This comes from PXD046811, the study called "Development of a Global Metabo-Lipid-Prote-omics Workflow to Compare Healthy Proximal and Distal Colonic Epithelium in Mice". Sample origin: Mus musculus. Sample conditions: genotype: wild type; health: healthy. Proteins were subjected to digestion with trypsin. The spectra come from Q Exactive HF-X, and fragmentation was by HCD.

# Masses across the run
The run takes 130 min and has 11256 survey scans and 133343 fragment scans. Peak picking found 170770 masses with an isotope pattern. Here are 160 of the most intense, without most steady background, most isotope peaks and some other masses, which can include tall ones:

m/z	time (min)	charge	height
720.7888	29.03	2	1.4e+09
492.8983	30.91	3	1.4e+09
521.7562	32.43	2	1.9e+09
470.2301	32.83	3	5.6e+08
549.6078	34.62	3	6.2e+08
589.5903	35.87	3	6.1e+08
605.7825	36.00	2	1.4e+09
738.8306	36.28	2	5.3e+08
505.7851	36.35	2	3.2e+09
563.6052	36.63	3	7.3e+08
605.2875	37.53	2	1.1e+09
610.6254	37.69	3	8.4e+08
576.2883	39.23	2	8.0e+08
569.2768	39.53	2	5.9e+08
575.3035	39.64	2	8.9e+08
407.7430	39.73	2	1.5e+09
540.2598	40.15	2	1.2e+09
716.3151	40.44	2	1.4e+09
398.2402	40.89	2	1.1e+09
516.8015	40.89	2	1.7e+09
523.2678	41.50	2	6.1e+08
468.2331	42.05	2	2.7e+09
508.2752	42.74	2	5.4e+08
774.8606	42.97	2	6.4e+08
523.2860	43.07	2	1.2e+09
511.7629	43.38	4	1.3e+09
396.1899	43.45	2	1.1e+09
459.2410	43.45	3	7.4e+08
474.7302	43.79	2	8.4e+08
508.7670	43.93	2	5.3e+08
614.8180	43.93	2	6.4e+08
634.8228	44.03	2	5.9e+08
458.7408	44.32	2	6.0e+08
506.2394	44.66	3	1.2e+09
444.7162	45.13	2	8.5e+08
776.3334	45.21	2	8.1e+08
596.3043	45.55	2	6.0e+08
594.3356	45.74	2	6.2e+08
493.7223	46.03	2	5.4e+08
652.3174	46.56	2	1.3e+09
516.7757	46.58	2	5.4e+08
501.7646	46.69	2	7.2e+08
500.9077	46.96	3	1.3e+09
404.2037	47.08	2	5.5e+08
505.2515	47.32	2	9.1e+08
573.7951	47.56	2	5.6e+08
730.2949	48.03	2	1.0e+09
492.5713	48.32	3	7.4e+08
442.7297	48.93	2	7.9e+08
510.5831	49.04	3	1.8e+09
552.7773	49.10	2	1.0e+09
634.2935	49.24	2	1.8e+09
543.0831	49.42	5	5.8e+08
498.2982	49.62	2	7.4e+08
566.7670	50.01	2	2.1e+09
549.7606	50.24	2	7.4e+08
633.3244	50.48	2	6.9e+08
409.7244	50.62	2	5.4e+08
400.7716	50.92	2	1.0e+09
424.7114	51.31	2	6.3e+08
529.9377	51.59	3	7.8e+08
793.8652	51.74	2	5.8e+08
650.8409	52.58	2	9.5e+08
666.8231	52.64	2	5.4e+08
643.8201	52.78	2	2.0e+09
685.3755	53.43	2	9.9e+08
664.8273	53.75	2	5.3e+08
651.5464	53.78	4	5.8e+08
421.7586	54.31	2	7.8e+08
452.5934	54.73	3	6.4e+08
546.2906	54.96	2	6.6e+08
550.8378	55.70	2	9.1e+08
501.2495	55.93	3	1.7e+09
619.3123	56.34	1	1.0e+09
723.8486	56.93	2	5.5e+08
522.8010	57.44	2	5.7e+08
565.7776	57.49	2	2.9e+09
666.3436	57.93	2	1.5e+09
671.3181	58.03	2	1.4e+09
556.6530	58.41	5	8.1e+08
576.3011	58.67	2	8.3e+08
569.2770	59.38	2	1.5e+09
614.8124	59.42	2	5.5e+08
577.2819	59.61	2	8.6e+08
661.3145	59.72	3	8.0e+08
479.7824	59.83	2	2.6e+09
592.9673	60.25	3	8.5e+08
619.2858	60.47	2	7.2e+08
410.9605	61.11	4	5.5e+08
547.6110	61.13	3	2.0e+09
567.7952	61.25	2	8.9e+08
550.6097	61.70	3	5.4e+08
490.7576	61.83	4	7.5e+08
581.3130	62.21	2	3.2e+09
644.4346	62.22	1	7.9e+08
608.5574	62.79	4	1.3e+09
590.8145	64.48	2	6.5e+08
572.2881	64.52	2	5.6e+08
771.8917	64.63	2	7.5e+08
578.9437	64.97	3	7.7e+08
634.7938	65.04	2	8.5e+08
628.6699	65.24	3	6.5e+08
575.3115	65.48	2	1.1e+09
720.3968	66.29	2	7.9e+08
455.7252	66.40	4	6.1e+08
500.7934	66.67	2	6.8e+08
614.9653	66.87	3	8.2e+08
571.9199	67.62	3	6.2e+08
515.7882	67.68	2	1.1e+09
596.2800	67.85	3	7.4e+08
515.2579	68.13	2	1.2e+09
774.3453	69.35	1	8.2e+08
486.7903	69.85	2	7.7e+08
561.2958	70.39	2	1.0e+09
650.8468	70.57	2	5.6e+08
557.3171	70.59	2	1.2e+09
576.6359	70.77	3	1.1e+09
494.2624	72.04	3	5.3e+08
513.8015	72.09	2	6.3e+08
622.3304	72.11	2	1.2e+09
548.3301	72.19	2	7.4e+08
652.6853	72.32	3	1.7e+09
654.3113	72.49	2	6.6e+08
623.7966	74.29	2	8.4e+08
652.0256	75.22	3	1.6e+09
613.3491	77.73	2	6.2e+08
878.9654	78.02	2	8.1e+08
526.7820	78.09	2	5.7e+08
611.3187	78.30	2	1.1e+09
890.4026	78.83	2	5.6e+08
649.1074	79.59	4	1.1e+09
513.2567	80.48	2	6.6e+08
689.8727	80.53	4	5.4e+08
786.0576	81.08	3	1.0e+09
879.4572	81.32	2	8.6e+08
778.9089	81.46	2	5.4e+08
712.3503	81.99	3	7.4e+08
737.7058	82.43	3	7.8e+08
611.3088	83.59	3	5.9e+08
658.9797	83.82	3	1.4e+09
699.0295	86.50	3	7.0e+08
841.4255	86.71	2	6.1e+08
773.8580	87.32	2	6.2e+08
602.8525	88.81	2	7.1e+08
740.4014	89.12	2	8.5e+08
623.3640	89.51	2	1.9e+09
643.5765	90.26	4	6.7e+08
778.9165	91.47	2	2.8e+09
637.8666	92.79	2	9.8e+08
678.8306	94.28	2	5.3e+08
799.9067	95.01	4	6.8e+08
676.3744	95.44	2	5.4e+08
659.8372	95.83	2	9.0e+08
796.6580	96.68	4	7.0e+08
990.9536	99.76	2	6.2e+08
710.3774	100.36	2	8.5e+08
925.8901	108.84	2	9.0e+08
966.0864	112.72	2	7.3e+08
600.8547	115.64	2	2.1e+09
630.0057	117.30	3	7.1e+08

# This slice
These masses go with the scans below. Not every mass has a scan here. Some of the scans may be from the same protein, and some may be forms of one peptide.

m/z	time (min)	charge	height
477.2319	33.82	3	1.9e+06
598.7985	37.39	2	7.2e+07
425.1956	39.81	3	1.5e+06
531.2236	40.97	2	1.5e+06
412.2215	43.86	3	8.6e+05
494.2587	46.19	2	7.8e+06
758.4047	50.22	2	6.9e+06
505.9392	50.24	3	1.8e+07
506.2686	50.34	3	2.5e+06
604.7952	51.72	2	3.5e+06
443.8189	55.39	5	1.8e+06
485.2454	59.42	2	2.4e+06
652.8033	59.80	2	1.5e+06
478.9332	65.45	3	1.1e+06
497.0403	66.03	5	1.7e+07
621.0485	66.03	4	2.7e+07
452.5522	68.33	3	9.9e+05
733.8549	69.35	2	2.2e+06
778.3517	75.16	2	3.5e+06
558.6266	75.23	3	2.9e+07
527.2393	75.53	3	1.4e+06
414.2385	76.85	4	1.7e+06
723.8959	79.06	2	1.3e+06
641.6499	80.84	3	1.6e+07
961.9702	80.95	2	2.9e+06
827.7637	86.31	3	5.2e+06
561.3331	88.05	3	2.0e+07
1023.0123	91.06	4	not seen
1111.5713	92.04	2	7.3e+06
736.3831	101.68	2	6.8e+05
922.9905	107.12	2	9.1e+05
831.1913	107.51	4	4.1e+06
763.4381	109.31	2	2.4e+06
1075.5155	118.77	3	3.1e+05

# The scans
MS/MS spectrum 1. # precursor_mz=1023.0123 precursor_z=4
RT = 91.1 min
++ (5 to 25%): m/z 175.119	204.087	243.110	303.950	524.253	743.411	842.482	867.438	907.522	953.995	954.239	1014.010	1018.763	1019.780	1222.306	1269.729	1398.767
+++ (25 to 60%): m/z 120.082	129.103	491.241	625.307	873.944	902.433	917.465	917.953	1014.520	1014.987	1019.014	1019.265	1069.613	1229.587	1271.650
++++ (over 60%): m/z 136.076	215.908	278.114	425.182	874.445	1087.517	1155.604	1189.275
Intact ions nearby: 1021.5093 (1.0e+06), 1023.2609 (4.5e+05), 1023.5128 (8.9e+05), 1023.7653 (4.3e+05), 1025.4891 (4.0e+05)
What each peak is: [(175.119, "y1+ +R"), (491.241, "y4+ +GMQ"), (1087.517, "y10+"), (1229.587, "y22++"), (1155.604, "y31+++"), (1189.275, "y32+++ +T"), (1222.306, "y33+++ +V"), (278.114, "b2+ +YN"), (425.182, "b3+ +F"), (524.253, "b4+ +V"), (625.307, "b5+ +T"), (1014.987, "y18-H2O++"), (1018.763, "precursor-NH3++++"), (120.082, "imm(F)"), (136.076, "imm(Y)"), (1019.014, "precursor-NH3++++ iso1"), (1019.265, "precursor-NH3++++ iso2")]
Peptide call: YNFVTPLTHMVVTKPEGQEQFQVAEKPVEVGDGMQR, possible
Protein: Inter alpha-trypsin inhibitor, heavy chain 4 (Itih4, A6X935), if the peptide is right

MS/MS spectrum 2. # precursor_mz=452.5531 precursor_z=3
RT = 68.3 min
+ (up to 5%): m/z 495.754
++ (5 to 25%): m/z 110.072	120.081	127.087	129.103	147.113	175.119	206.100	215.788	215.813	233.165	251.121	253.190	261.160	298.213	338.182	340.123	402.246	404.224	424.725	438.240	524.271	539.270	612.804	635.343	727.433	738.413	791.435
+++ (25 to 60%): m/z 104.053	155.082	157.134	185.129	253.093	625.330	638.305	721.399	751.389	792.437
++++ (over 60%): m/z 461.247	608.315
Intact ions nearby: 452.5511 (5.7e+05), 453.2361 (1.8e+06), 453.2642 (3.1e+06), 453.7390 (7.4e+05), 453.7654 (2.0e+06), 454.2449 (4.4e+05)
What each peak is: [(175.119, "y1+ +R"), (625.330, "y5+"), (738.413, "y6+ +L"), (438.240, "y7++ +H"), (495.754, "y8++ +D"), (539.270, "y9++ +S"), (612.804, "y10++ +F"), (251.121, "a2+"), (253.093, "int. DH"), (340.123, "int. SDH"), (104.053, "imm(M)"), (110.072, "imm(H)"), (120.081, "imm(F)")]
Peptide call: MFSDHLTSYVR, confident
Protein: Protein phosphatase 1 regulatory subunit 21 (Ppp1r21, Q3TDD9)
Looks chimeric with: IAIFGATGR, charge 2, m/z 453.26; its peaks: b2+ 185.129, b3+ 298.213, y4+ 404.224, y5+ 461.247, y6+ 608.315, y7+ 721.399, y8+ 792.437

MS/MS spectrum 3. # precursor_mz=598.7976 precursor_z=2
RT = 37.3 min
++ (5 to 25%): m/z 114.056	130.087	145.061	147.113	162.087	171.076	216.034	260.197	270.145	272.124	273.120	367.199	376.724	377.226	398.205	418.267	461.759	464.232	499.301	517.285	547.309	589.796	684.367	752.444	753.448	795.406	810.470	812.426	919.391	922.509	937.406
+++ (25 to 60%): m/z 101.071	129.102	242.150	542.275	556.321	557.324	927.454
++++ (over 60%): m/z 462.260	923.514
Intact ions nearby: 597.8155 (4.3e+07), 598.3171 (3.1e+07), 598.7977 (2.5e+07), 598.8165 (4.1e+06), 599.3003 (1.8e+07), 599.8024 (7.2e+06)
What each peak is: [(147.113, "y1+ +K"), (260.197, "y2+ +I"), (418.267, "y4+ +GT"), (547.309, "y5+ +E"), (684.367, "y6+ +H"), (812.426, "y7+ +Q"), (927.454, "y8+ +D"), (464.232, "y8++"), (542.275, "y10++ +GV"), (114.056, "b1+ +[+42.0106]-A"), (171.076, "b2+ +G"), (270.145, "b3+ +V"), (937.406, "b9+"), (129.102, "y1-H2O+"), (130.087, "y1-NH3+"), (795.406, "y7-NH3+"), (398.205, "y7-NH3++"), (919.391, "b9-H2O+"), (242.150, "a3+"), (589.796, "precursor-H2O++"), (272.124, "int. GVD"), (101.071, "imm(Q)")]
Peptide call: [+42.0106]-AGVDQHEGTIK, confident
Protein: a variant or close relative of Putative protein-lysine deacylase ABHD14B (Abhd14b, Q8VCR7)

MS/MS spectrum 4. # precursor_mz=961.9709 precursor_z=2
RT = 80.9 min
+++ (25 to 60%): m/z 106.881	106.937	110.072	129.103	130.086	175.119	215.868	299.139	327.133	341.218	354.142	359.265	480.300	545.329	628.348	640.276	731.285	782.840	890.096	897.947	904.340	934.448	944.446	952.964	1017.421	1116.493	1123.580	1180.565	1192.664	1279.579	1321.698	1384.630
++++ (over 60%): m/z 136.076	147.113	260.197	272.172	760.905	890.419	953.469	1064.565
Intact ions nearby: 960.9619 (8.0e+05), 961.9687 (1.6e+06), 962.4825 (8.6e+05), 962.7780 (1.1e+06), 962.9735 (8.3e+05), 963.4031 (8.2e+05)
What each peak is: [(147.113, "y1+ +K"), (260.197, "y2+ +L"), (359.265, "y3+ +V"), (545.329, "y5+ +AD"), (1064.565, "y10+"), (1192.664, "y11+ +K"), (1321.698, "y12+ +E"), (897.947, "y16++"), (731.285, "b7+"), (1116.493, "b11+"), (640.276, "b12++ +Y"), (782.840, "b15++ +VAD"), (129.103, "y1-H2O+"), (130.086, "y1-NH3+"), (327.133, "b4-NH3+"), (952.964, "precursor-H2O++"), (953.469, "precursor-NH3++"), (136.076, "imm(Y)")]
Peptide call: GASQEEEKGAEYVADVLK, confident
Protein: Scinderin (Scin, Q60604)

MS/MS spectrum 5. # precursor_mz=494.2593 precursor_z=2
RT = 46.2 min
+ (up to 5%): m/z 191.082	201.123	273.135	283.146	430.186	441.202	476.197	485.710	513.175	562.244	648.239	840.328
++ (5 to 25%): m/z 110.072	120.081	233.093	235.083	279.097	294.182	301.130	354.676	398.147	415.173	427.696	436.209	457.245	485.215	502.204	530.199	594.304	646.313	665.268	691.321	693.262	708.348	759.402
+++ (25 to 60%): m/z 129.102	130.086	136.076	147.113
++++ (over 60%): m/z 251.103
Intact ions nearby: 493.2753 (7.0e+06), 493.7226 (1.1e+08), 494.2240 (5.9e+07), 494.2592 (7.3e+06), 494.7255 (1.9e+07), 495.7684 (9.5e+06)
What each peak is: [(646.313, "y5+"), (759.402, "y6+ +L"), (201.123, "a2+")]
Peptide call: EVLDQVER, probable
Protein: Proto-oncogene tyrosine-protein kinase Src (Src, P05480)
Looks chimeric with: DYNHYFK, charge 2, m/z 493.72; its peaks: y1+ 147.113, b2+ 279.097, y2+ 294.182, y3+ 457.245, b4+ 530.199, y4+ 594.304, b5+ 693.262, y5+ 708.348, b6+ 840.328

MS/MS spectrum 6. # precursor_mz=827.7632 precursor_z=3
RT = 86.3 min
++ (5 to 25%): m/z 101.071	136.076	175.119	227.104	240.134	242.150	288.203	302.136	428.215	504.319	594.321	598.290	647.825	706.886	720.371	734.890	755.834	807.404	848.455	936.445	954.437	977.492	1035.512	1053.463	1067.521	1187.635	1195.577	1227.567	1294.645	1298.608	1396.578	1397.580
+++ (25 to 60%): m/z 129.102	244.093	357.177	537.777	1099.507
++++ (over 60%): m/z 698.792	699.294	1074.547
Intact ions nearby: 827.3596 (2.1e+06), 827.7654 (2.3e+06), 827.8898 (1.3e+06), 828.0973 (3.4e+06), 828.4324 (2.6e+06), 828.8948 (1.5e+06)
What each peak is: [(504.319, "y4+"), (848.455, "y8+"), (977.492, "y9+ +E"), (1074.547, "y10+ +P"), (537.777, "y10++"), (1187.635, "y11+ +L"), (594.321, "y11++"), (954.437, "b8+"), (1067.521, "b9+ +I"), (1195.577, "b10+ +Q"), (598.290, "b10++"), (1294.645, "b11+ +V"), (647.825, "b11++"), (129.102, "y1-H2O+"), (101.071, "imm(Q)"), (136.076, "imm(Y)")]
Peptide call: MKYSTNTQIQVLPEGGETPIFK, probable
Protein: Scinderin (Scin, Q60604)
Looks chimeric with: DQLAQYESGLM[+15.9949]DLR, charge 2, m/z 827.89; its peaks: y1+ 175.119, b2+ 244.093, y2+ 288.203, b3+ 357.177, b4+ 428.215, y6+ 720.371, y7+ 807.404, y8+ 936.445, y9+ 1099.507, y10+ 1227.567, y11+ 1298.608

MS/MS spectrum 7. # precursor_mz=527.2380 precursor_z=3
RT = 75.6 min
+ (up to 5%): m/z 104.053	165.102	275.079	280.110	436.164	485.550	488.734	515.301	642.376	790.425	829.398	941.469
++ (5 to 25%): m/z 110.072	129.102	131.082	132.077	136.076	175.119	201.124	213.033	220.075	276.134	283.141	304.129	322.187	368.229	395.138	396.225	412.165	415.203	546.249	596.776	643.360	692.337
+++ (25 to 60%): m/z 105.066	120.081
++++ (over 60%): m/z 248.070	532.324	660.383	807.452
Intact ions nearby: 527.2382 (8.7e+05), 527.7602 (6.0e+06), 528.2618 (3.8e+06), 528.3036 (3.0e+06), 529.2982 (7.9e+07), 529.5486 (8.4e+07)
What each peak is: [(175.119, "y1+ +R"), (692.337, "y6+"), (829.398, "y7+ +H"), (415.203, "y7++"), (488.734, "y8++ +F"), (546.249, "y9++ +N[+0.9840]"), (596.776, "y10++ +T"), (275.079, "b2+ +NC[+57.0215]"), (104.053, "imm(M)"), (110.072, "imm(H)"), (120.081, "imm(F)")]
Peptide call: NC[+57.0215]LTN[+0.9840]FHGMDLTR, probable
Protein: Small ribosomal subunit protein eS1 (Rps3a, P97351)

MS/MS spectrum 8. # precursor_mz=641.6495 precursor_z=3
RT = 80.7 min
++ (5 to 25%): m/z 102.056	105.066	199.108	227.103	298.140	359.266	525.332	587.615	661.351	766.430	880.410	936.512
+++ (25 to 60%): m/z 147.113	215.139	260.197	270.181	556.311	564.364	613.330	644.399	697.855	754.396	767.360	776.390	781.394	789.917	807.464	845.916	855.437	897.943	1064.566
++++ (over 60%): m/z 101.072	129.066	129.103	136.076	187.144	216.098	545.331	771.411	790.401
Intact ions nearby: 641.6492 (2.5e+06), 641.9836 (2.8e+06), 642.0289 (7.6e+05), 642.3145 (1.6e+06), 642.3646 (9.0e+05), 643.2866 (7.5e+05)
Same neutral mass as scan 4, at another charge and at about the same time. Recurring here: scan 4's y1+, y2+, y3+, y5+, y10+ and y16++.
What each peak is: [(147.113, "y1+ +K"), (260.197, "y2+ +L"), (359.266, "y3+ +V"), (545.331, "y5+ +AD"), (644.399, "y6+ +V"), (807.464, "y7+ +Y"), (936.512, "y8+ +E"), (1064.566, "y10+ +GA"), (661.351, "y12++ +EK"), (790.401, "y14++ +EE"), (897.943, "y16++ +SQ"), (129.066, "b2+ +GA"), (216.098, "b3+ +S"), (129.103, "y1-H2O+"), (781.394, "y14-H2O++"), (845.916, "y15-NH3++"), (880.410, "b17-NH3++"), (101.072, "a2+"), (102.056, "imm(E)"), (136.076, "imm(Y)")]
Peptide call: GASQEEEKGAEYVADVLK, confident
Protein: Scinderin (Scin, Q60604)
Looks chimeric with: VGIIPPKGC[+57.0215]LLYGPPGTGK, charge 3, m/z 642.03; its peaks: b3+ 270.181, y6+ 556.311, y7+ 613.330, y8+ 776.390

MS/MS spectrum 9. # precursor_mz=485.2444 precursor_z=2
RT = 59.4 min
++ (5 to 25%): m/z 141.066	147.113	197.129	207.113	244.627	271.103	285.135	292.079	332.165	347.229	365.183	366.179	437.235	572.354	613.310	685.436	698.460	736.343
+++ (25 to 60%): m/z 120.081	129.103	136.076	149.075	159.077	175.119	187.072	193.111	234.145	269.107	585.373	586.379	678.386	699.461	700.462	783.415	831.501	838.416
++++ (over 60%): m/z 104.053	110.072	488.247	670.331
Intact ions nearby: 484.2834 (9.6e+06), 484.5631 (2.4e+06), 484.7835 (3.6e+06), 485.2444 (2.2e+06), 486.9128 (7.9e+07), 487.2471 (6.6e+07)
What each peak is: [(175.119, "y1+ +R"), (613.310, "y4+ +QFY"), (670.331, "y5+ +G"), (783.415, "y6+ +L"), (187.072, "b2+ +GE"), (159.077, "a2+"), (120.081, "imm(F)"), (136.076, "imm(Y)")]
Peptide call: GELGQFYR, confident
Protein: Inter alpha-trypsin inhibitor, heavy chain 4 (Itih4, A6X935)

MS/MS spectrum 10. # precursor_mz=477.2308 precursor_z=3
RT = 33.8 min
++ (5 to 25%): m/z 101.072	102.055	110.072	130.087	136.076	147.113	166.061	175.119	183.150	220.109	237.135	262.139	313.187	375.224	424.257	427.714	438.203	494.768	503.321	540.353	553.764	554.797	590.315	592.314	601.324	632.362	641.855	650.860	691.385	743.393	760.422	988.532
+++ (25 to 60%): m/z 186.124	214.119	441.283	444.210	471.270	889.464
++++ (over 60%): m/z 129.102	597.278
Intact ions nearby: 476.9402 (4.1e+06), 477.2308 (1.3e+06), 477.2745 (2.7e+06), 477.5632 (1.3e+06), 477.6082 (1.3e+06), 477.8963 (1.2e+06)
What each peak is: [(175.119, "y1+ +R"), (553.764, "y9++"), (597.278, "y10++ +S"), (444.210, "y11+++ +H"), (237.135, "b2+ +VH"), (110.072, "imm(H)")]
Peptide call: VHSVAWSC[+57.0215]DGRR, probable
Protein: THO complex subunit 3 (Thoc3, Q8VE80)
Looks chimeric with: KVNVVEQEKIDK, charge 3, m/z 476.94; its peaks: y1+ 147.113, y2+ 262.139, y3+ 375.224, b4+ 441.283, y4+ 503.321, b5+ 540.353, y5+ 632.362, y6+ 760.422, y7+ 889.464, y8+ 988.532

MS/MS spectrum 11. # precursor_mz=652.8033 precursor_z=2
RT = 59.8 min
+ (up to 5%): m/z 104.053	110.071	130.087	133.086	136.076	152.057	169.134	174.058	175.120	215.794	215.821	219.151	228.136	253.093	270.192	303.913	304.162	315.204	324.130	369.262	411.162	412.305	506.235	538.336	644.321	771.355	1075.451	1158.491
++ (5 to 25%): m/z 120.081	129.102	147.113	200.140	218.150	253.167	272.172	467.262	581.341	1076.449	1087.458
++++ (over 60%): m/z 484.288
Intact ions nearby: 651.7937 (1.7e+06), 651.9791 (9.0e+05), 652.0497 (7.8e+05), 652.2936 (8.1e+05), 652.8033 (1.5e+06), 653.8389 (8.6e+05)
What each peak is: [(147.113, "y1+ +K"), (218.150, "y2+ +A"), (174.058, "b1+ +[+42.0106]-M"), (1087.458, "b8+"), (1158.491, "b9+ +A"), (129.102, "y1-H2O+"), (130.087, "y1-NH3+"), (200.140, "y2-H2O+"), (104.053, "imm(M)")]
Peptide call: [+42.0106]-MEELRC[+57.0215]PEAK, probable
Protein: Protein Abitram (Abitram, Q80ZQ9)

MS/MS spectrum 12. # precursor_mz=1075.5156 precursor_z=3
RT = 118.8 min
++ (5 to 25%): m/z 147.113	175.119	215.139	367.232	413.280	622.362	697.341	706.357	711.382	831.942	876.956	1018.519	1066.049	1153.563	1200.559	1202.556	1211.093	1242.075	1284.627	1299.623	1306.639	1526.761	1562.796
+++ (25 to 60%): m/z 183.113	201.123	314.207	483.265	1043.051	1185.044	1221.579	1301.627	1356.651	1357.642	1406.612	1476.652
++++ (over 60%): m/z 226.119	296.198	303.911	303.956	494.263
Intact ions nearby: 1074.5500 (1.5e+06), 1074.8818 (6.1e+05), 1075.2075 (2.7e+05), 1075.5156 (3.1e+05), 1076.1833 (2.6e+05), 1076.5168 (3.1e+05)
What each peak is: [(147.113, "y1+ +K"), (483.265, "y5+"), (711.382, "y7+ +LD"), (1476.652, "y13+"), (1185.044, "y21++"), (1242.075, "y22++ +N"), (1406.612, "y25++ +AEE"), (201.123, "b2+ +VT"), (314.207, "b3+ +L"), (413.280, "b4+ +V"), (183.113, "b2-H2O+"), (296.198, "b3-H2O+"), (1301.627, "b12-NH3+"), (1357.642, "b13-H2O+"), (215.139, "int. TL")]
Peptide call: VTLVAEENPFSMGM[+15.9949]LLSEEC[+57.0215]FILDHGAAK, possible; alternatively VTLVAEENPFSM[+15.9949]GMLLSEEC[+57.0215]FILDHGAAK, possible
Protein: Scinderin (Scin, Q60604)

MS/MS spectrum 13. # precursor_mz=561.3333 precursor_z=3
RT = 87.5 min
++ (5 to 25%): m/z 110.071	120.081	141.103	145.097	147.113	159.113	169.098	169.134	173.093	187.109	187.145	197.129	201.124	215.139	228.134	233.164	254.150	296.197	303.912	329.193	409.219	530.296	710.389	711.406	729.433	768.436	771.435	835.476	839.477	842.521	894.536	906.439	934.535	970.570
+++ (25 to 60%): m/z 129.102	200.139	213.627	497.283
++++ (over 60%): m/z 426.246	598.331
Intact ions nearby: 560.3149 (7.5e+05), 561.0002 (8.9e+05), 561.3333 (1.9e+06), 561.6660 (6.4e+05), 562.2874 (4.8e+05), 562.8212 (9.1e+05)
What each peak is: nothing assigned
Peptide call: no reliable match
Some peaks fit a peptide that may have been co-isolated: AKPVVSFIAGITAPPGR, charge 3, m/z 561.00; its peaks: b2+ 200.139, y3+ 329.193, y4+ 426.246, y5+ 497.283, y6+ 598.331, b7+ 729.433, y8+ 768.436, y9+ 839.477, b10+ 970.570

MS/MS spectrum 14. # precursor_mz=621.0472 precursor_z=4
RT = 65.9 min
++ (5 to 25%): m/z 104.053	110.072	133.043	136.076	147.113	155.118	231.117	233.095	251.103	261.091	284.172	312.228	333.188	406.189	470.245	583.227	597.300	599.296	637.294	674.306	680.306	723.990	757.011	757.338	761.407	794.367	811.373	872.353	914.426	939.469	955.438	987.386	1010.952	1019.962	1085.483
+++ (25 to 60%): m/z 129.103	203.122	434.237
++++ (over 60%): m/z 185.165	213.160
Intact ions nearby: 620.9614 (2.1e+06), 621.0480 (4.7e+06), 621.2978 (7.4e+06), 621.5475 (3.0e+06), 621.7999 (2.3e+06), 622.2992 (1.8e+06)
What each peak is: [(147.113, "y1+ +K"), (284.172, "y2+ +H"), (599.296, "y4+ +EW"), (811.373, "y6+ +PD"), (406.189, "y6++"), (939.469, "y7+ +K"), (794.367, "y12++"), (955.438, "y16++"), (637.294, "y16+++"), (1019.962, "y17++ +E"), (680.306, "y17+++"), (1085.483, "y18++ +M"), (723.990, "y18+++"), (757.011, "y19+++ +V"), (213.160, "b2+ +VL"), (312.228, "b3+ +V"), (129.103, "y1-H2O+"), (1010.952, "y17-H2O++"), (185.165, "a2+"), (203.122, "int. VM-CO"), (231.117, "int. VM"), (233.095, "int. ME-CO"), (261.091, "int. ME"), (104.053, "imm(M)"), (110.072, "imm(H)"), (133.043, "imm(C(cam))"), (136.076, "imm(Y)")]
Peptide call: VLVMEGAGHPC[+57.0215]YLDKPDEWHK, confident
Protein: Putative protein-lysine deacylase ABHD14B (Abhd14b, Q8VCR7)

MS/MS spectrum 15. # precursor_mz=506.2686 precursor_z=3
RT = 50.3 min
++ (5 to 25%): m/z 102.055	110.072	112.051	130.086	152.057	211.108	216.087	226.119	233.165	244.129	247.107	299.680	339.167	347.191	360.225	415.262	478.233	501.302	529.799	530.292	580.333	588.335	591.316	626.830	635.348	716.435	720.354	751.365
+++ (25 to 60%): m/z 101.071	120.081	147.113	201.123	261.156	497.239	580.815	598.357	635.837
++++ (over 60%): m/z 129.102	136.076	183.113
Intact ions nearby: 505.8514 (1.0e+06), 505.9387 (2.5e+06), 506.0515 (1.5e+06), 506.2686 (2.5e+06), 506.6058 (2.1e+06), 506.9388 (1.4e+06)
What each peak is: [(147.113, "y1+ +K"), (261.156, "y2+ +N"), (360.225, "y3+ +V"), (588.335, "y5+ +EV"), (716.435, "y6+ +K"), (415.262, "y7++ +L"), (530.292, "y9++ +N[+0.9840]D"), (580.815, "y10++ +T"), (129.102, "y1-H2O+"), (130.086, "y1-NH3+"), (244.129, "y2-NH3+"), (635.837, "y11-H2O++"), (211.108, "b2-H2O+"), (339.167, "b3-H2O+"), (102.055, "a1+"), (201.123, "a2+"), (101.071, "imm(Q)")]
Peptide call: EVQTN[+0.9840]DLKEVVNK, probable
Protein: Small ribosomal subunit protein eS1 (Rps3a, P97351)

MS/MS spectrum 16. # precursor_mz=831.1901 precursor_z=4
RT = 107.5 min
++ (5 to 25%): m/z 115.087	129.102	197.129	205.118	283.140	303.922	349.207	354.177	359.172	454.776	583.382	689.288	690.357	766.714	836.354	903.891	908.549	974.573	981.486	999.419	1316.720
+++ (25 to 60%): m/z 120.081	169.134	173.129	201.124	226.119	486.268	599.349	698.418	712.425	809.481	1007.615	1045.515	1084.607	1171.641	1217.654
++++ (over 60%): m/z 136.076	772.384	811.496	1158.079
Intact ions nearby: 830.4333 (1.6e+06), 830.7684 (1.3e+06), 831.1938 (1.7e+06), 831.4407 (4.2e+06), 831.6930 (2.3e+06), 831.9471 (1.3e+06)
What each peak is: [(349.207, "y3+ +TTK"), (486.268, "y4+ +H"), (698.418, "y6+ +VL"), (974.573, "y8+ +YL"), (1217.654, "y11+ +GDA"), (1316.720, "y12+ +V"), (981.486, "y17++"), (1045.515, "y19++ +GA"), (1158.079, "y21++ +PQ"), (772.384, "y21+++"), (712.425, "b6+"), (811.496, "b7+ +V"), (908.549, "b8+ +P"), (454.776, "b8++"), (1007.615, "b9+ +V"), (129.102, "y1-H2O+"), (201.124, "a2+"), (169.134, "int. VP-CO"), (197.129, "int. VP"), (226.119, "int. PQ"), (283.140, "int. PQG"), (354.177, "int. PQGA"), (120.081, "imm(F)"), (136.076, "imm(Y)")]
Peptide call: VEKLELVPVPQGAYGDFYVGDAYLVLHTTK, probable
Protein: Scinderin (Scin, Q60604)

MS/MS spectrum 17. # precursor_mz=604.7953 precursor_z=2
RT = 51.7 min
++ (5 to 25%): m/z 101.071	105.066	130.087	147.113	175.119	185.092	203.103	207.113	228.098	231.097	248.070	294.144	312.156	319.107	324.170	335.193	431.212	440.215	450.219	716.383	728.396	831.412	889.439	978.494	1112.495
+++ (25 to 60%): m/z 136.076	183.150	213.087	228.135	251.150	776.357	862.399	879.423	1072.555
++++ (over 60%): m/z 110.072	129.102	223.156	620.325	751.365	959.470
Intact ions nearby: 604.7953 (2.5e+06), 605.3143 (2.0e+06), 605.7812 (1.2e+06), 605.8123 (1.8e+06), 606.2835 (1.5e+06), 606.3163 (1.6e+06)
What each peak is: [(147.113, "y1+ +K"), (335.193, "y3+ +TS"), (450.219, "y4+ +D"), (620.325, "y6+ +GL"), (751.365, "y7+ +M"), (879.423, "y8+ +Q"), (440.215, "y8++"), (978.494, "y9+ +V"), (231.097, "b2+ +ET"), (129.102, "y1-H2O+"), (130.087, "y1-NH3+"), (862.399, "y8-NH3+"), (431.212, "y8-H2O++"), (213.087, "b2-H2O+"), (312.156, "b3-H2O+"), (203.103, "a2+"), (101.071, "imm(Q)")]
Peptide call: ETVQMGLDTSK, confident
Protein: Perilipin-4 (Plin4, O88492)
Looks chimeric with: HIQDLNWQR, charge 2, m/z 605.31; its peaks: y1+ 175.119, b2+ 251.150, y5+ 716.383, y6+ 831.412, y7+ 959.470, y8+ 1072.555

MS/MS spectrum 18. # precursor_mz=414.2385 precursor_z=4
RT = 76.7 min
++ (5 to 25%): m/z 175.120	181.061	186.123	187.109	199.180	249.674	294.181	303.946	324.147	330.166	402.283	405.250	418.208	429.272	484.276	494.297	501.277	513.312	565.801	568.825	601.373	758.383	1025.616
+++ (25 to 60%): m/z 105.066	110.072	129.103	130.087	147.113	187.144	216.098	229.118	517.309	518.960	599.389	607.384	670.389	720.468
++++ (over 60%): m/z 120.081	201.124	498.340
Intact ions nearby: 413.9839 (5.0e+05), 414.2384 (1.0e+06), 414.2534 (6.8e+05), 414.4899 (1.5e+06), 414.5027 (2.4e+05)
What each peak is: [(147.113, "y1+ +K"), (294.181, "y2+ +F"), (494.297, "y4+ +SL"), (607.384, "y5+ +L"), (720.468, "y6+ +L"), (429.272, "y7++ +H"), (1025.616, "y9+ +PA"), (513.312, "y9++"), (670.389, "y12++ +GKE"), (518.960, "y14+++ +SQ"), (187.109, "b2+ +VS"), (129.103, "y1-H2O+"), (130.087, "y1-NH3+"), (568.825, "y10-H2O++"), (110.072, "imm(H)"), (120.081, "imm(F)")]
Peptide call: VSQGKEPAHLLSLFK, confident
Protein: Scinderin (Scin, Q60604)

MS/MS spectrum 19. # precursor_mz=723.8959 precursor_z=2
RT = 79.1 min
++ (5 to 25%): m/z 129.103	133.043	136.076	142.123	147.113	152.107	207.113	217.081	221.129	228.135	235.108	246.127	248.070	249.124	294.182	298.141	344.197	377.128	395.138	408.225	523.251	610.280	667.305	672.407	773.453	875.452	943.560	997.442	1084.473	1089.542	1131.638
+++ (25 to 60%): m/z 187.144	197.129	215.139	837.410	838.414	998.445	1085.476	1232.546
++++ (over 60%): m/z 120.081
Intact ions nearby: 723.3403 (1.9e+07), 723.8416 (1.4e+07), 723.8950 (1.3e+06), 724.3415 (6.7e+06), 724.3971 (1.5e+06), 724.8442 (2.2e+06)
What each peak is: [(147.113, "y1+ +K"), (672.407, "y7+"), (773.453, "y8+ +T"), (943.560, "y10+ +GL"), (1131.638, "y12+ +ST"), (217.081, "b2+ +DT"), (129.103, "y1-H2O+"), (298.141, "b3-H2O+")]
Peptide call: DTVSTGLTGALNVAK, probable
Protein: a variant or close relative of Perilipin-4 (Plin4, O88492)

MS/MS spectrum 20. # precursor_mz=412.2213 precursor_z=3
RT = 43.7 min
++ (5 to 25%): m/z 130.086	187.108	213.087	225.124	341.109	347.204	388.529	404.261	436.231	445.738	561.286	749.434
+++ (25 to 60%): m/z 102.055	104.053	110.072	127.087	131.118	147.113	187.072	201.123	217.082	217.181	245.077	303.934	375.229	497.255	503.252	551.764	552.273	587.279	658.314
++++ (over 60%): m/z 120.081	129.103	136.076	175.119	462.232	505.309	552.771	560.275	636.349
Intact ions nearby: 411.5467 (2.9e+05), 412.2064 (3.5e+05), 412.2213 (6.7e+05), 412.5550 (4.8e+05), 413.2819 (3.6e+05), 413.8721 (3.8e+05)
What each peak is: [(175.119, "y1+ +R"), (404.261, "y3+ +TK"), (505.309, "y4+ +T"), (636.349, "y5+ +M"), (749.434, "y6+ +L"), (497.255, "y8++ +DE"), (561.286, "y9++ +Q"), (552.771, "y9-NH3++"), (225.124, "b2-NH3+"), (102.055, "imm(E)"), (104.053, "imm(M)")]
Peptide call: LQDELMTTKR, confident
Protein: Protein phosphatase 1 regulatory subunit 21 (Ppp1r21, Q3TDD9)

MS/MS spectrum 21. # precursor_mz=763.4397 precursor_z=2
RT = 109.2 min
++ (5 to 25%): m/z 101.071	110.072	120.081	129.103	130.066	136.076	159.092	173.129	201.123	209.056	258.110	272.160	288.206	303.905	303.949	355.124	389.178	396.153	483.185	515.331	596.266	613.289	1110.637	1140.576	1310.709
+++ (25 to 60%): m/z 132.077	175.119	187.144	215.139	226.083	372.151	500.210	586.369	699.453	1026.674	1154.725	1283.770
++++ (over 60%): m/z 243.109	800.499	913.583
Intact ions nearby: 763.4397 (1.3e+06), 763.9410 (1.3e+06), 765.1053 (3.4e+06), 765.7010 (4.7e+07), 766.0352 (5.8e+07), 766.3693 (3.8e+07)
What each peak is: [(175.119, "y1+ +R"), (288.206, "y2+ +L"), (515.331, "y4+ +NI"), (586.369, "y5+ +A"), (699.453, "y6+ +L"), (800.499, "y7+ +T"), (913.583, "y8+ +L"), (1026.674, "y9+ +L"), (1154.725, "y10+ +Q"), (1283.770, "y11+ +E"), (243.109, "b2+ +NQ"), (372.151, "b3+ +E"), (500.210, "b4+ +Q"), (613.289, "b5+ +L"), (226.083, "b2-NH3+"), (355.124, "b3-NH3+"), (483.185, "b4-NH3+"), (596.266, "b5-NH3+"), (187.144, "int. LT-CO"), (215.139, "int. LT"), (258.110, "int. QE"), (101.071, "imm(Q)")]
Peptide call: NQEQLLTLANILR, confident
Protein: Heme-binding protein 2 (Hebp2, Q9WU63)

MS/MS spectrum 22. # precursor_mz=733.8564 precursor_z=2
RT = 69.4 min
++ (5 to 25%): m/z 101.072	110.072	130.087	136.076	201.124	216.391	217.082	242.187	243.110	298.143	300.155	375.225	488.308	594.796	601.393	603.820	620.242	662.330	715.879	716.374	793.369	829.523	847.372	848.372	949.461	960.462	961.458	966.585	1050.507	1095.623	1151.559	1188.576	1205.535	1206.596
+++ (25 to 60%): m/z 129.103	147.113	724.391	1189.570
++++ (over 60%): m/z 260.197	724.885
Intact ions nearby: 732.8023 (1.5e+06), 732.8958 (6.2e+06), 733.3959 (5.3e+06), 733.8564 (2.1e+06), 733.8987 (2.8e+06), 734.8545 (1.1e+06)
What each peak is: [(147.113, "y1+ +K"), (662.330, "y7+"), (793.369, "y8+ +M"), (949.461, "y10+ +GV"), (1050.507, "y11+ +T"), (1151.559, "y12+ +T"), (217.082, "b2+ +DT"), (129.103, "y1-H2O+"), (130.087, "y1-NH3+"), (201.124, "y2-NH3+"), (298.143, "b3-H2O+")]
Peptide call: DTVTTGVMGAANMAK, confident
Protein: Perilipin-4 (Plin4, O88492)

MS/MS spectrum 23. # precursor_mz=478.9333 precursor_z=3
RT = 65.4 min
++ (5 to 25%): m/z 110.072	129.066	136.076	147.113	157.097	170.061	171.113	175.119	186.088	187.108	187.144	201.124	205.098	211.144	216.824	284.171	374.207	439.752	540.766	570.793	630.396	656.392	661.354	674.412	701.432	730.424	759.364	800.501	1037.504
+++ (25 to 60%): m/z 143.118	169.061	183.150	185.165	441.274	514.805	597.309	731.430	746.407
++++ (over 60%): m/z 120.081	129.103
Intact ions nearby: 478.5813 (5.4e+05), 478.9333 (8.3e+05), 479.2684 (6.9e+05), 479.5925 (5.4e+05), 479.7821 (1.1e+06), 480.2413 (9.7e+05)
What each peak is: [(175.119, "y1+ +R"), (540.766, "y8++"), (597.309, "y9++ +L"), (661.354, "y10++ +K"), (136.076, "imm(Y)")]
Peptide call: IKLWEVYGDRR, probable
Protein: Pre-mRNA-processing factor 17 (Cdc40, Q9DC48)

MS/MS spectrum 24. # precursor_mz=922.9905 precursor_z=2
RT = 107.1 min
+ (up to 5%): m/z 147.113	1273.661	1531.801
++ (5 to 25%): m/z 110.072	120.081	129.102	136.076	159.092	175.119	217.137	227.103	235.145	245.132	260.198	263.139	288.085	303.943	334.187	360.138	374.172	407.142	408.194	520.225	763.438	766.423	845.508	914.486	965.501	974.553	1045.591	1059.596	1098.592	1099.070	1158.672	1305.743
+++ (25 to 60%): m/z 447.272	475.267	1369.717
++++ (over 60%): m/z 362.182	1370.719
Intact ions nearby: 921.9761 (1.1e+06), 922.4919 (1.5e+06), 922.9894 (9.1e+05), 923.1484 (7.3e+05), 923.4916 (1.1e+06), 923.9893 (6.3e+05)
What each peak is: nothing assigned
Peptide call: unidentified

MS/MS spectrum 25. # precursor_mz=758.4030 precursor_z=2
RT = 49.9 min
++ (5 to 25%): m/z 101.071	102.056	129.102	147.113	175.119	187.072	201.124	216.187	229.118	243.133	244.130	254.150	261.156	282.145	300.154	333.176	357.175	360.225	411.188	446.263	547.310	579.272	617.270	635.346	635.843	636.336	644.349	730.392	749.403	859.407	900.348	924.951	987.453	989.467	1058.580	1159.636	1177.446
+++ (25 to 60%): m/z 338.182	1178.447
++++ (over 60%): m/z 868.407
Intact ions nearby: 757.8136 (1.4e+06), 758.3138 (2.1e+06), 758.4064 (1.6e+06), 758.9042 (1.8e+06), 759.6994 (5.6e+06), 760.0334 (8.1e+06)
Relative to scan 15, the neutral mass is about 0.99 Da lighter. Recurring here: that scan's y1+, y2+ and y3+.
What each peak is: [(147.113, "y1+ +K"), (261.156, "y2+ +N"), (360.225, "y3+ +V"), (1058.580, "y9+"), (1159.636, "y10+ +T"), (644.349, "y11++ +Q"), (229.118, "b2+ +EV"), (357.175, "b3+ +Q"), (129.102, "y1-H2O+"), (244.130, "y2-NH3+"), (635.346, "y11-H2O++"), (635.843, "y11-NH3++"), (102.056, "a1+"), (201.124, "a2+"), (749.403, "precursor-H2O++"), (101.071, "imm(Q)")]
Peptide call: EVQTNDLKEVVNK, confident
Protein: Small ribosomal subunit protein eS1 (Rps3a, P97351)

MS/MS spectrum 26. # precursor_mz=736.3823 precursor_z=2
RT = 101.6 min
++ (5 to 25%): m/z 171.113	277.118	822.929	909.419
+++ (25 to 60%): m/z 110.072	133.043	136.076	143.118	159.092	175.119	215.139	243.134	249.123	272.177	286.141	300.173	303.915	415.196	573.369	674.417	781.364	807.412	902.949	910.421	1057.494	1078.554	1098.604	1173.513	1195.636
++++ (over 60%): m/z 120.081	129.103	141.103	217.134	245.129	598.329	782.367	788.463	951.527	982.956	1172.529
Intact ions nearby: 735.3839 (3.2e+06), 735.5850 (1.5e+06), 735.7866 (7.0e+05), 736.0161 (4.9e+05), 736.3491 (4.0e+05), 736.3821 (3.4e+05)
What each peak is: [(175.119, "y1+ +R"), (573.369, "y5+"), (674.417, "y6+ +T"), (788.463, "y7+ +N"), (951.527, "y8+ +Y"), (1098.604, "y9+ +F"), (598.329, "y10++ +P"), (277.118, "b2+ +EF"), (249.123, "a2+"), (120.081, "imm(F)"), (136.076, "imm(Y)")]
Peptide call: EFPFYNTVSVLR, confident
Protein: Baculoviral IAP repeat-containing protein 1b (Naip2, Q9QUK4) (or a close relative)

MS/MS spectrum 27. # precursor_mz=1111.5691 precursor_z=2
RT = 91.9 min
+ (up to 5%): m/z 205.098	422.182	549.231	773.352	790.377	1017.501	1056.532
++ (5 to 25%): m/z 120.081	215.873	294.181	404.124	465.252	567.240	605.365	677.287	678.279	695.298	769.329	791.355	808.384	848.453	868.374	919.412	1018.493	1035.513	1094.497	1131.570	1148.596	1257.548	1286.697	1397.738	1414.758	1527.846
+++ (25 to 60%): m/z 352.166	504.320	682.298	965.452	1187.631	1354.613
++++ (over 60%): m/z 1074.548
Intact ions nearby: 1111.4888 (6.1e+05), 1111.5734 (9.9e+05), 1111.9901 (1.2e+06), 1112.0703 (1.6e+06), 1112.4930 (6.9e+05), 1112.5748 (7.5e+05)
Compared with scan 6, this peptide measures about 259.14 Da lighter. Shared peaks include scan 6's y4+, y8+, y10+ and y11+. Moved by the same mass: scan 6's b8+ to 695.298 (b6+ here), b9+ to 808.384 (b7+ here), b11+ to 1035.513 (b9+ here).
What each peak is: [(294.181, "y2+ +FK"), (504.320, "y4+ +PI"), (605.365, "y5+ +T"), (848.453, "y8+ +GGE"), (1074.548, "y10+ +PE"), (1187.631, "y11+ +L"), (1286.697, "y12+ +V"), (1414.758, "y13+ +Q"), (1527.846, "y14+ +I"), (567.240, "b5+"), (695.298, "b6+ +Q"), (808.384, "b7+ +I"), (1035.513, "b9+ +QV"), (1148.596, "b10+ +L"), (1056.532, "y10-H2O+"), (1397.738, "y13-NH3+"), (549.231, "b5-H2O+"), (677.287, "b6-H2O+"), (678.279, "b6-NH3+"), (790.377, "b7-H2O+"), (791.355, "b7-NH3+"), (919.412, "b8-NH3+"), (1017.501, "b9-H2O+"), (1018.493, "b9-NH3+"), (1131.570, "b10-NH3+"), (120.081, "imm(F)")]
Peptide call: YSTNTQIQVLPEGGETPIFK, confident
Protein: Scinderin (Scin, Q60604)
Looks chimeric with: GFFIC[+57.0215]DQPYEPVSPYSC[+57.0215]R, charge 2, m/z 1111.49; its peaks: b2+ 205.098, b3+ 352.166, y3+ 422.182, b4+ 465.252, y5+ 682.298, y6+ 769.329, y8+ 965.452, y9+ 1094.497, y11+ 1354.613

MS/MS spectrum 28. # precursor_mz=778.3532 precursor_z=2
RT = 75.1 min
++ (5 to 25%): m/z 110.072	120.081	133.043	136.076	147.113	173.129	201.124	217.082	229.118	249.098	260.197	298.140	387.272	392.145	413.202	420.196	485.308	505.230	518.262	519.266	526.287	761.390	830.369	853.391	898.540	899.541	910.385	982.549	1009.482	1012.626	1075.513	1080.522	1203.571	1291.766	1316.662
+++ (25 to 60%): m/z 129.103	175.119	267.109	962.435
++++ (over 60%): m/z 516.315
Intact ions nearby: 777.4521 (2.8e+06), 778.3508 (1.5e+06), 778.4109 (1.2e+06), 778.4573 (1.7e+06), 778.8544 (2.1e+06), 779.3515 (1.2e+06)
What each peak is: [(147.113, "y1+ +K"), (853.391, "y8+"), (1009.482, "y10+ +GV"), (1080.522, "y11+ +A"), (217.082, "b2+ +DT"), (962.435, "b10+"), (129.103, "y1-H2O+"), (201.124, "y2-NH3+"), (298.140, "b3-H2O+"), (133.043, "imm(C(cam))")]
Peptide call: DTVC[+57.0215]AGVTSAMNMAK, probable
Protein: Perilipin-4 (Plin4, O88492)

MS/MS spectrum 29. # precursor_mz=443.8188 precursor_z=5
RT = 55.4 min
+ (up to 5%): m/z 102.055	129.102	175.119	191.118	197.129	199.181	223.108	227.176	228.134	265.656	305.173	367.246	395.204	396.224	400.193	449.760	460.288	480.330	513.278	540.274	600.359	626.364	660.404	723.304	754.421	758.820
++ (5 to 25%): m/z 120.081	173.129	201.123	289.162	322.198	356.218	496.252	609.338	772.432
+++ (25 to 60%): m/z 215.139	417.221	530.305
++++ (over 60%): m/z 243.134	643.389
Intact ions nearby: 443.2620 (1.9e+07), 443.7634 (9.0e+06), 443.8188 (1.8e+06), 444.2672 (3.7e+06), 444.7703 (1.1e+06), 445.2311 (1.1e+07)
What each peak is: [(175.119, "y1+ +R"), (723.304, "y12++"), (758.820, "y13++ +A"), (367.246, "b3+ +RPL"), (480.330, "b4+ +L"), (120.081, "imm(F)")]
Peptide call: RPLLAFAC[+57.0215]DDKDGKYDSSR isolated at M+1, likely
Protein: THO complex subunit 3 (Thoc3, Q8VE80), if the peptide is right

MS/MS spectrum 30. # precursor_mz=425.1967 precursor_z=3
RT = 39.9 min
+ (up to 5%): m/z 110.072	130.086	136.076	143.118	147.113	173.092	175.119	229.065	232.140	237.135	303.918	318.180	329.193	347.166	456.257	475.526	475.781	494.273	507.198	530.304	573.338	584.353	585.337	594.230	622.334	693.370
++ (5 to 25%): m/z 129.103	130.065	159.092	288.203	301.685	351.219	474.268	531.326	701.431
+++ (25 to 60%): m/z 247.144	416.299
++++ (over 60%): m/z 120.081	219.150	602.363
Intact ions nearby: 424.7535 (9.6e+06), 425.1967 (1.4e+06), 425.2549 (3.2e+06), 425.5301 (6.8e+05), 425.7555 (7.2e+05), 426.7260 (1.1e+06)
What each peak is: [(175.119, "y1+ +R"), (232.140, "y2+ +G"), (347.166, "y3+ +D"), (507.198, "y4+ +C[+57.0215]"), (594.230, "y5+ +S"), (237.135, "b2+ +VH"), (494.273, "b5+ +SVA"), (110.072, "imm(H)"), (159.092, "imm(W)")]
Peptide call: VHSVAWSC[+57.0215]DGR, probable
Protein: THO complex subunit 3 (Thoc3, Q8VE80)
Looks chimeric with: FVADLRK, charge 2, m/z 424.75; its peaks: y1+ 147.113, b2+ 247.144, b3+ 318.180, y3+ 416.299, y4+ 531.326, y5+ 602.363, y6+ 701.431

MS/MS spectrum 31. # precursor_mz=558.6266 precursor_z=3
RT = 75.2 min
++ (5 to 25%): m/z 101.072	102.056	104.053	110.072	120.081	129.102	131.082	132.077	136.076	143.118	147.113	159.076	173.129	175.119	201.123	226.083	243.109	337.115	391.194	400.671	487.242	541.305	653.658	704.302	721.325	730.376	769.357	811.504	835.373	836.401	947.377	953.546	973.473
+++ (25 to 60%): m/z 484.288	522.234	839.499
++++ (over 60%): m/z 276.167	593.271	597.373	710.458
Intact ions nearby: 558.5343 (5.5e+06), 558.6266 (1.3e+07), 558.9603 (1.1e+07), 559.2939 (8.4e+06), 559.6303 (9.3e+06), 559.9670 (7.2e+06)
What each peak is: [(175.119, "y1+ +R"), (276.167, "y2+ +T"), (391.194, "y3+ +D"), (522.234, "y4+ +M"), (593.271, "y5+ +A"), (721.325, "y6+ +Q"), (835.373, "y7+ +N"), (484.288, "b4+"), (597.373, "b5+ +I"), (710.458, "b6+ +L"), (839.499, "b7+ +E"), (953.546, "b8+ +N"), (541.305, "b9++ +Q"), (704.302, "y6-NH3+"), (811.504, "a7+"), (243.109, "int. NQ"), (101.072, "imm(Q)"), (102.056, "imm(E)"), (104.053, "imm(M)")]
Peptide call: IRVDILENQAMDTR, confident
Protein: Glutathione S-transferase Mu 2 (Gstm2, P15626)

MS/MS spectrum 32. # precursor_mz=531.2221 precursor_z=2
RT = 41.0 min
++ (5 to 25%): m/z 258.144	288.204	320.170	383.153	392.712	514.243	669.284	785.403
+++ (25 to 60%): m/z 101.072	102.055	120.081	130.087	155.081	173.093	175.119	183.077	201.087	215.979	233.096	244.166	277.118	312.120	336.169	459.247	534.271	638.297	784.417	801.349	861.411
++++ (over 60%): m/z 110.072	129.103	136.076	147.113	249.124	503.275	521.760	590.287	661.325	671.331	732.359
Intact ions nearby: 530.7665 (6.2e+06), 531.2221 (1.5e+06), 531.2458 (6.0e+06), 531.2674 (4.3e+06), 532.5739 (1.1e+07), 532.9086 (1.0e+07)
What each peak is: [(175.119, "y1+ +R"), (638.297, "y5+"), (801.349, "y6+ +Y"), (102.055, "a1+"), (233.096, "a2+"), (101.072, "imm(Q)"), (136.076, "imm(Y)")]
Peptide call: EMYDYQGR, probable
Protein: Pre-mRNA-processing factor 17 (Cdc40, Q9DC48)

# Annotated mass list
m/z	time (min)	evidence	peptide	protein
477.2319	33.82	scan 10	VHSVAWSC[+57.0215]DGRR	Thoc3
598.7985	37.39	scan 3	[+42.0106]-AGVDQHEGTIK	a variant or close relative of Abhd14b
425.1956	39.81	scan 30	VHSVAWSC[+57.0215]DGR	Thoc3
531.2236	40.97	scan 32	EMYDYQGR	Cdc40
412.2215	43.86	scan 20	LQDELMTTKR	Ppp1r21
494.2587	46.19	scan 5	EVLDQVER	Src
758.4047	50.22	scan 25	EVQTNDLKEVVNK	Rps3a
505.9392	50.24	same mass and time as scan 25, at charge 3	EVQTNDLKEVVNK	Rps3a
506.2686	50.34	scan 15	EVQTN[+0.9840]DLKEVVNK	Rps3a
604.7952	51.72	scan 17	ETVQMGLDTSK	Plin4
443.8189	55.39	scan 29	RPLLAFAC[+57.0215]DDKDGKYDSSR isolated at M+1 (uncertain)	Thoc3, if the peptide is right
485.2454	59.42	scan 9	GELGQFYR	Itih4
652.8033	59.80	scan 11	[+42.0106]-MEELRC[+57.0215]PEAK	Abitram
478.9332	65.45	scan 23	IKLWEVYGDRR	Cdc40
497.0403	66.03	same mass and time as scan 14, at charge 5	VLVMEGAGHPC[+57.0215]YLDKPDEWHK	Abhd14b
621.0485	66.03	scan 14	VLVMEGAGHPC[+57.0215]YLDKPDEWHK	Abhd14b
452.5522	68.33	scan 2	MFSDHLTSYVR	Ppp1r21
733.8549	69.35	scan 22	DTVTTGVMGAANMAK	Plin4
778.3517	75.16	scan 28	DTVC[+57.0215]AGVTSAMNMAK	Plin4
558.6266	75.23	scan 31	IRVDILENQAMDTR	Gstm2
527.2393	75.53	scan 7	NC[+57.0215]LTN[+0.9840]FHGMDLTR	Rps3a
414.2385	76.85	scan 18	VSQGKEPAHLLSLFK	Scin
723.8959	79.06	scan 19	DTVSTGLTGALNVAK	a variant or close relative of Plin4
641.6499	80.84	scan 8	GASQEEEKGAEYVADVLK	Scin
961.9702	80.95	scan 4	GASQEEEKGAEYVADVLK	Scin
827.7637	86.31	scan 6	MKYSTNTQIQVLPEGGETPIFK	Scin
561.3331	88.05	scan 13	unassigned	-
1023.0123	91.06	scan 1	YNFVTPLTHMVVTKPEGQEQFQVAEKPVEVGDGMQR (uncertain)	Itih4, if the peptide is right
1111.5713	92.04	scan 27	YSTNTQIQVLPEGGETPIFK	Scin
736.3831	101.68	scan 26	EFPFYNTVSVLR	Naip2 (or a close relative)
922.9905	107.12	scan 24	unassigned	-
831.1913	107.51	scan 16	VEKLELVPVPQGAYGDFYVGDAYLVLHTTK	Scin
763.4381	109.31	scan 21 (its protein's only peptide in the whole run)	NQEQLLTLANILR	Hebp2 (rests on one peptide)
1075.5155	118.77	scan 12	VTLVAEENPFSMGM[+15.9949]LLSEEC[+57.0215]FILDHGAAK (site uncertain)	Scin

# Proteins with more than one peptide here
- Scans 2 and 20: 2 peptides of Protein phosphatase 1 regulatory subunit 21 (Ppp1r21, Q3TDD9). These scans cover residues 341-351 and 727-736 of its 780 residues.
- Scans 3 and 14: 2 peptides of Putative protein-lysine deacylase ABHD14B (Abhd14b, Q8VCR7) or of its close relatives.
- Scans 4, 6, 8, 12, 16, 18 and 27: 6 peptides of Scinderin (Scin, Q60604). These scans cover residues 24-53, 263-291, 320-341, 473-487 and 557-574 of its 715 residues.
- Scans 7, 15 and 25: 2 peptides of Small ribosomal subunit protein eS1 (Rps3a, P97351). These scans cover residues 95-107 and 175-187 of its 264 residues.
- Scans 10 and 30: 2 peptides of THO complex subunit 3 (Thoc3, Q8VE80). These scans cover residues 58-69 of its 351 residues. Scan 29 may belong here too.
- Scans 17, 19, 22 and 28: 4 peptides of Perilipin-4 (Plin4, O88492) or of its close relatives.
- Scans 23 and 32: 2 peptides of Pre-mRNA-processing factor 17 (Cdc40, Q9DC48). These scans cover residues 245-252 and 313-323 of its 579 residues.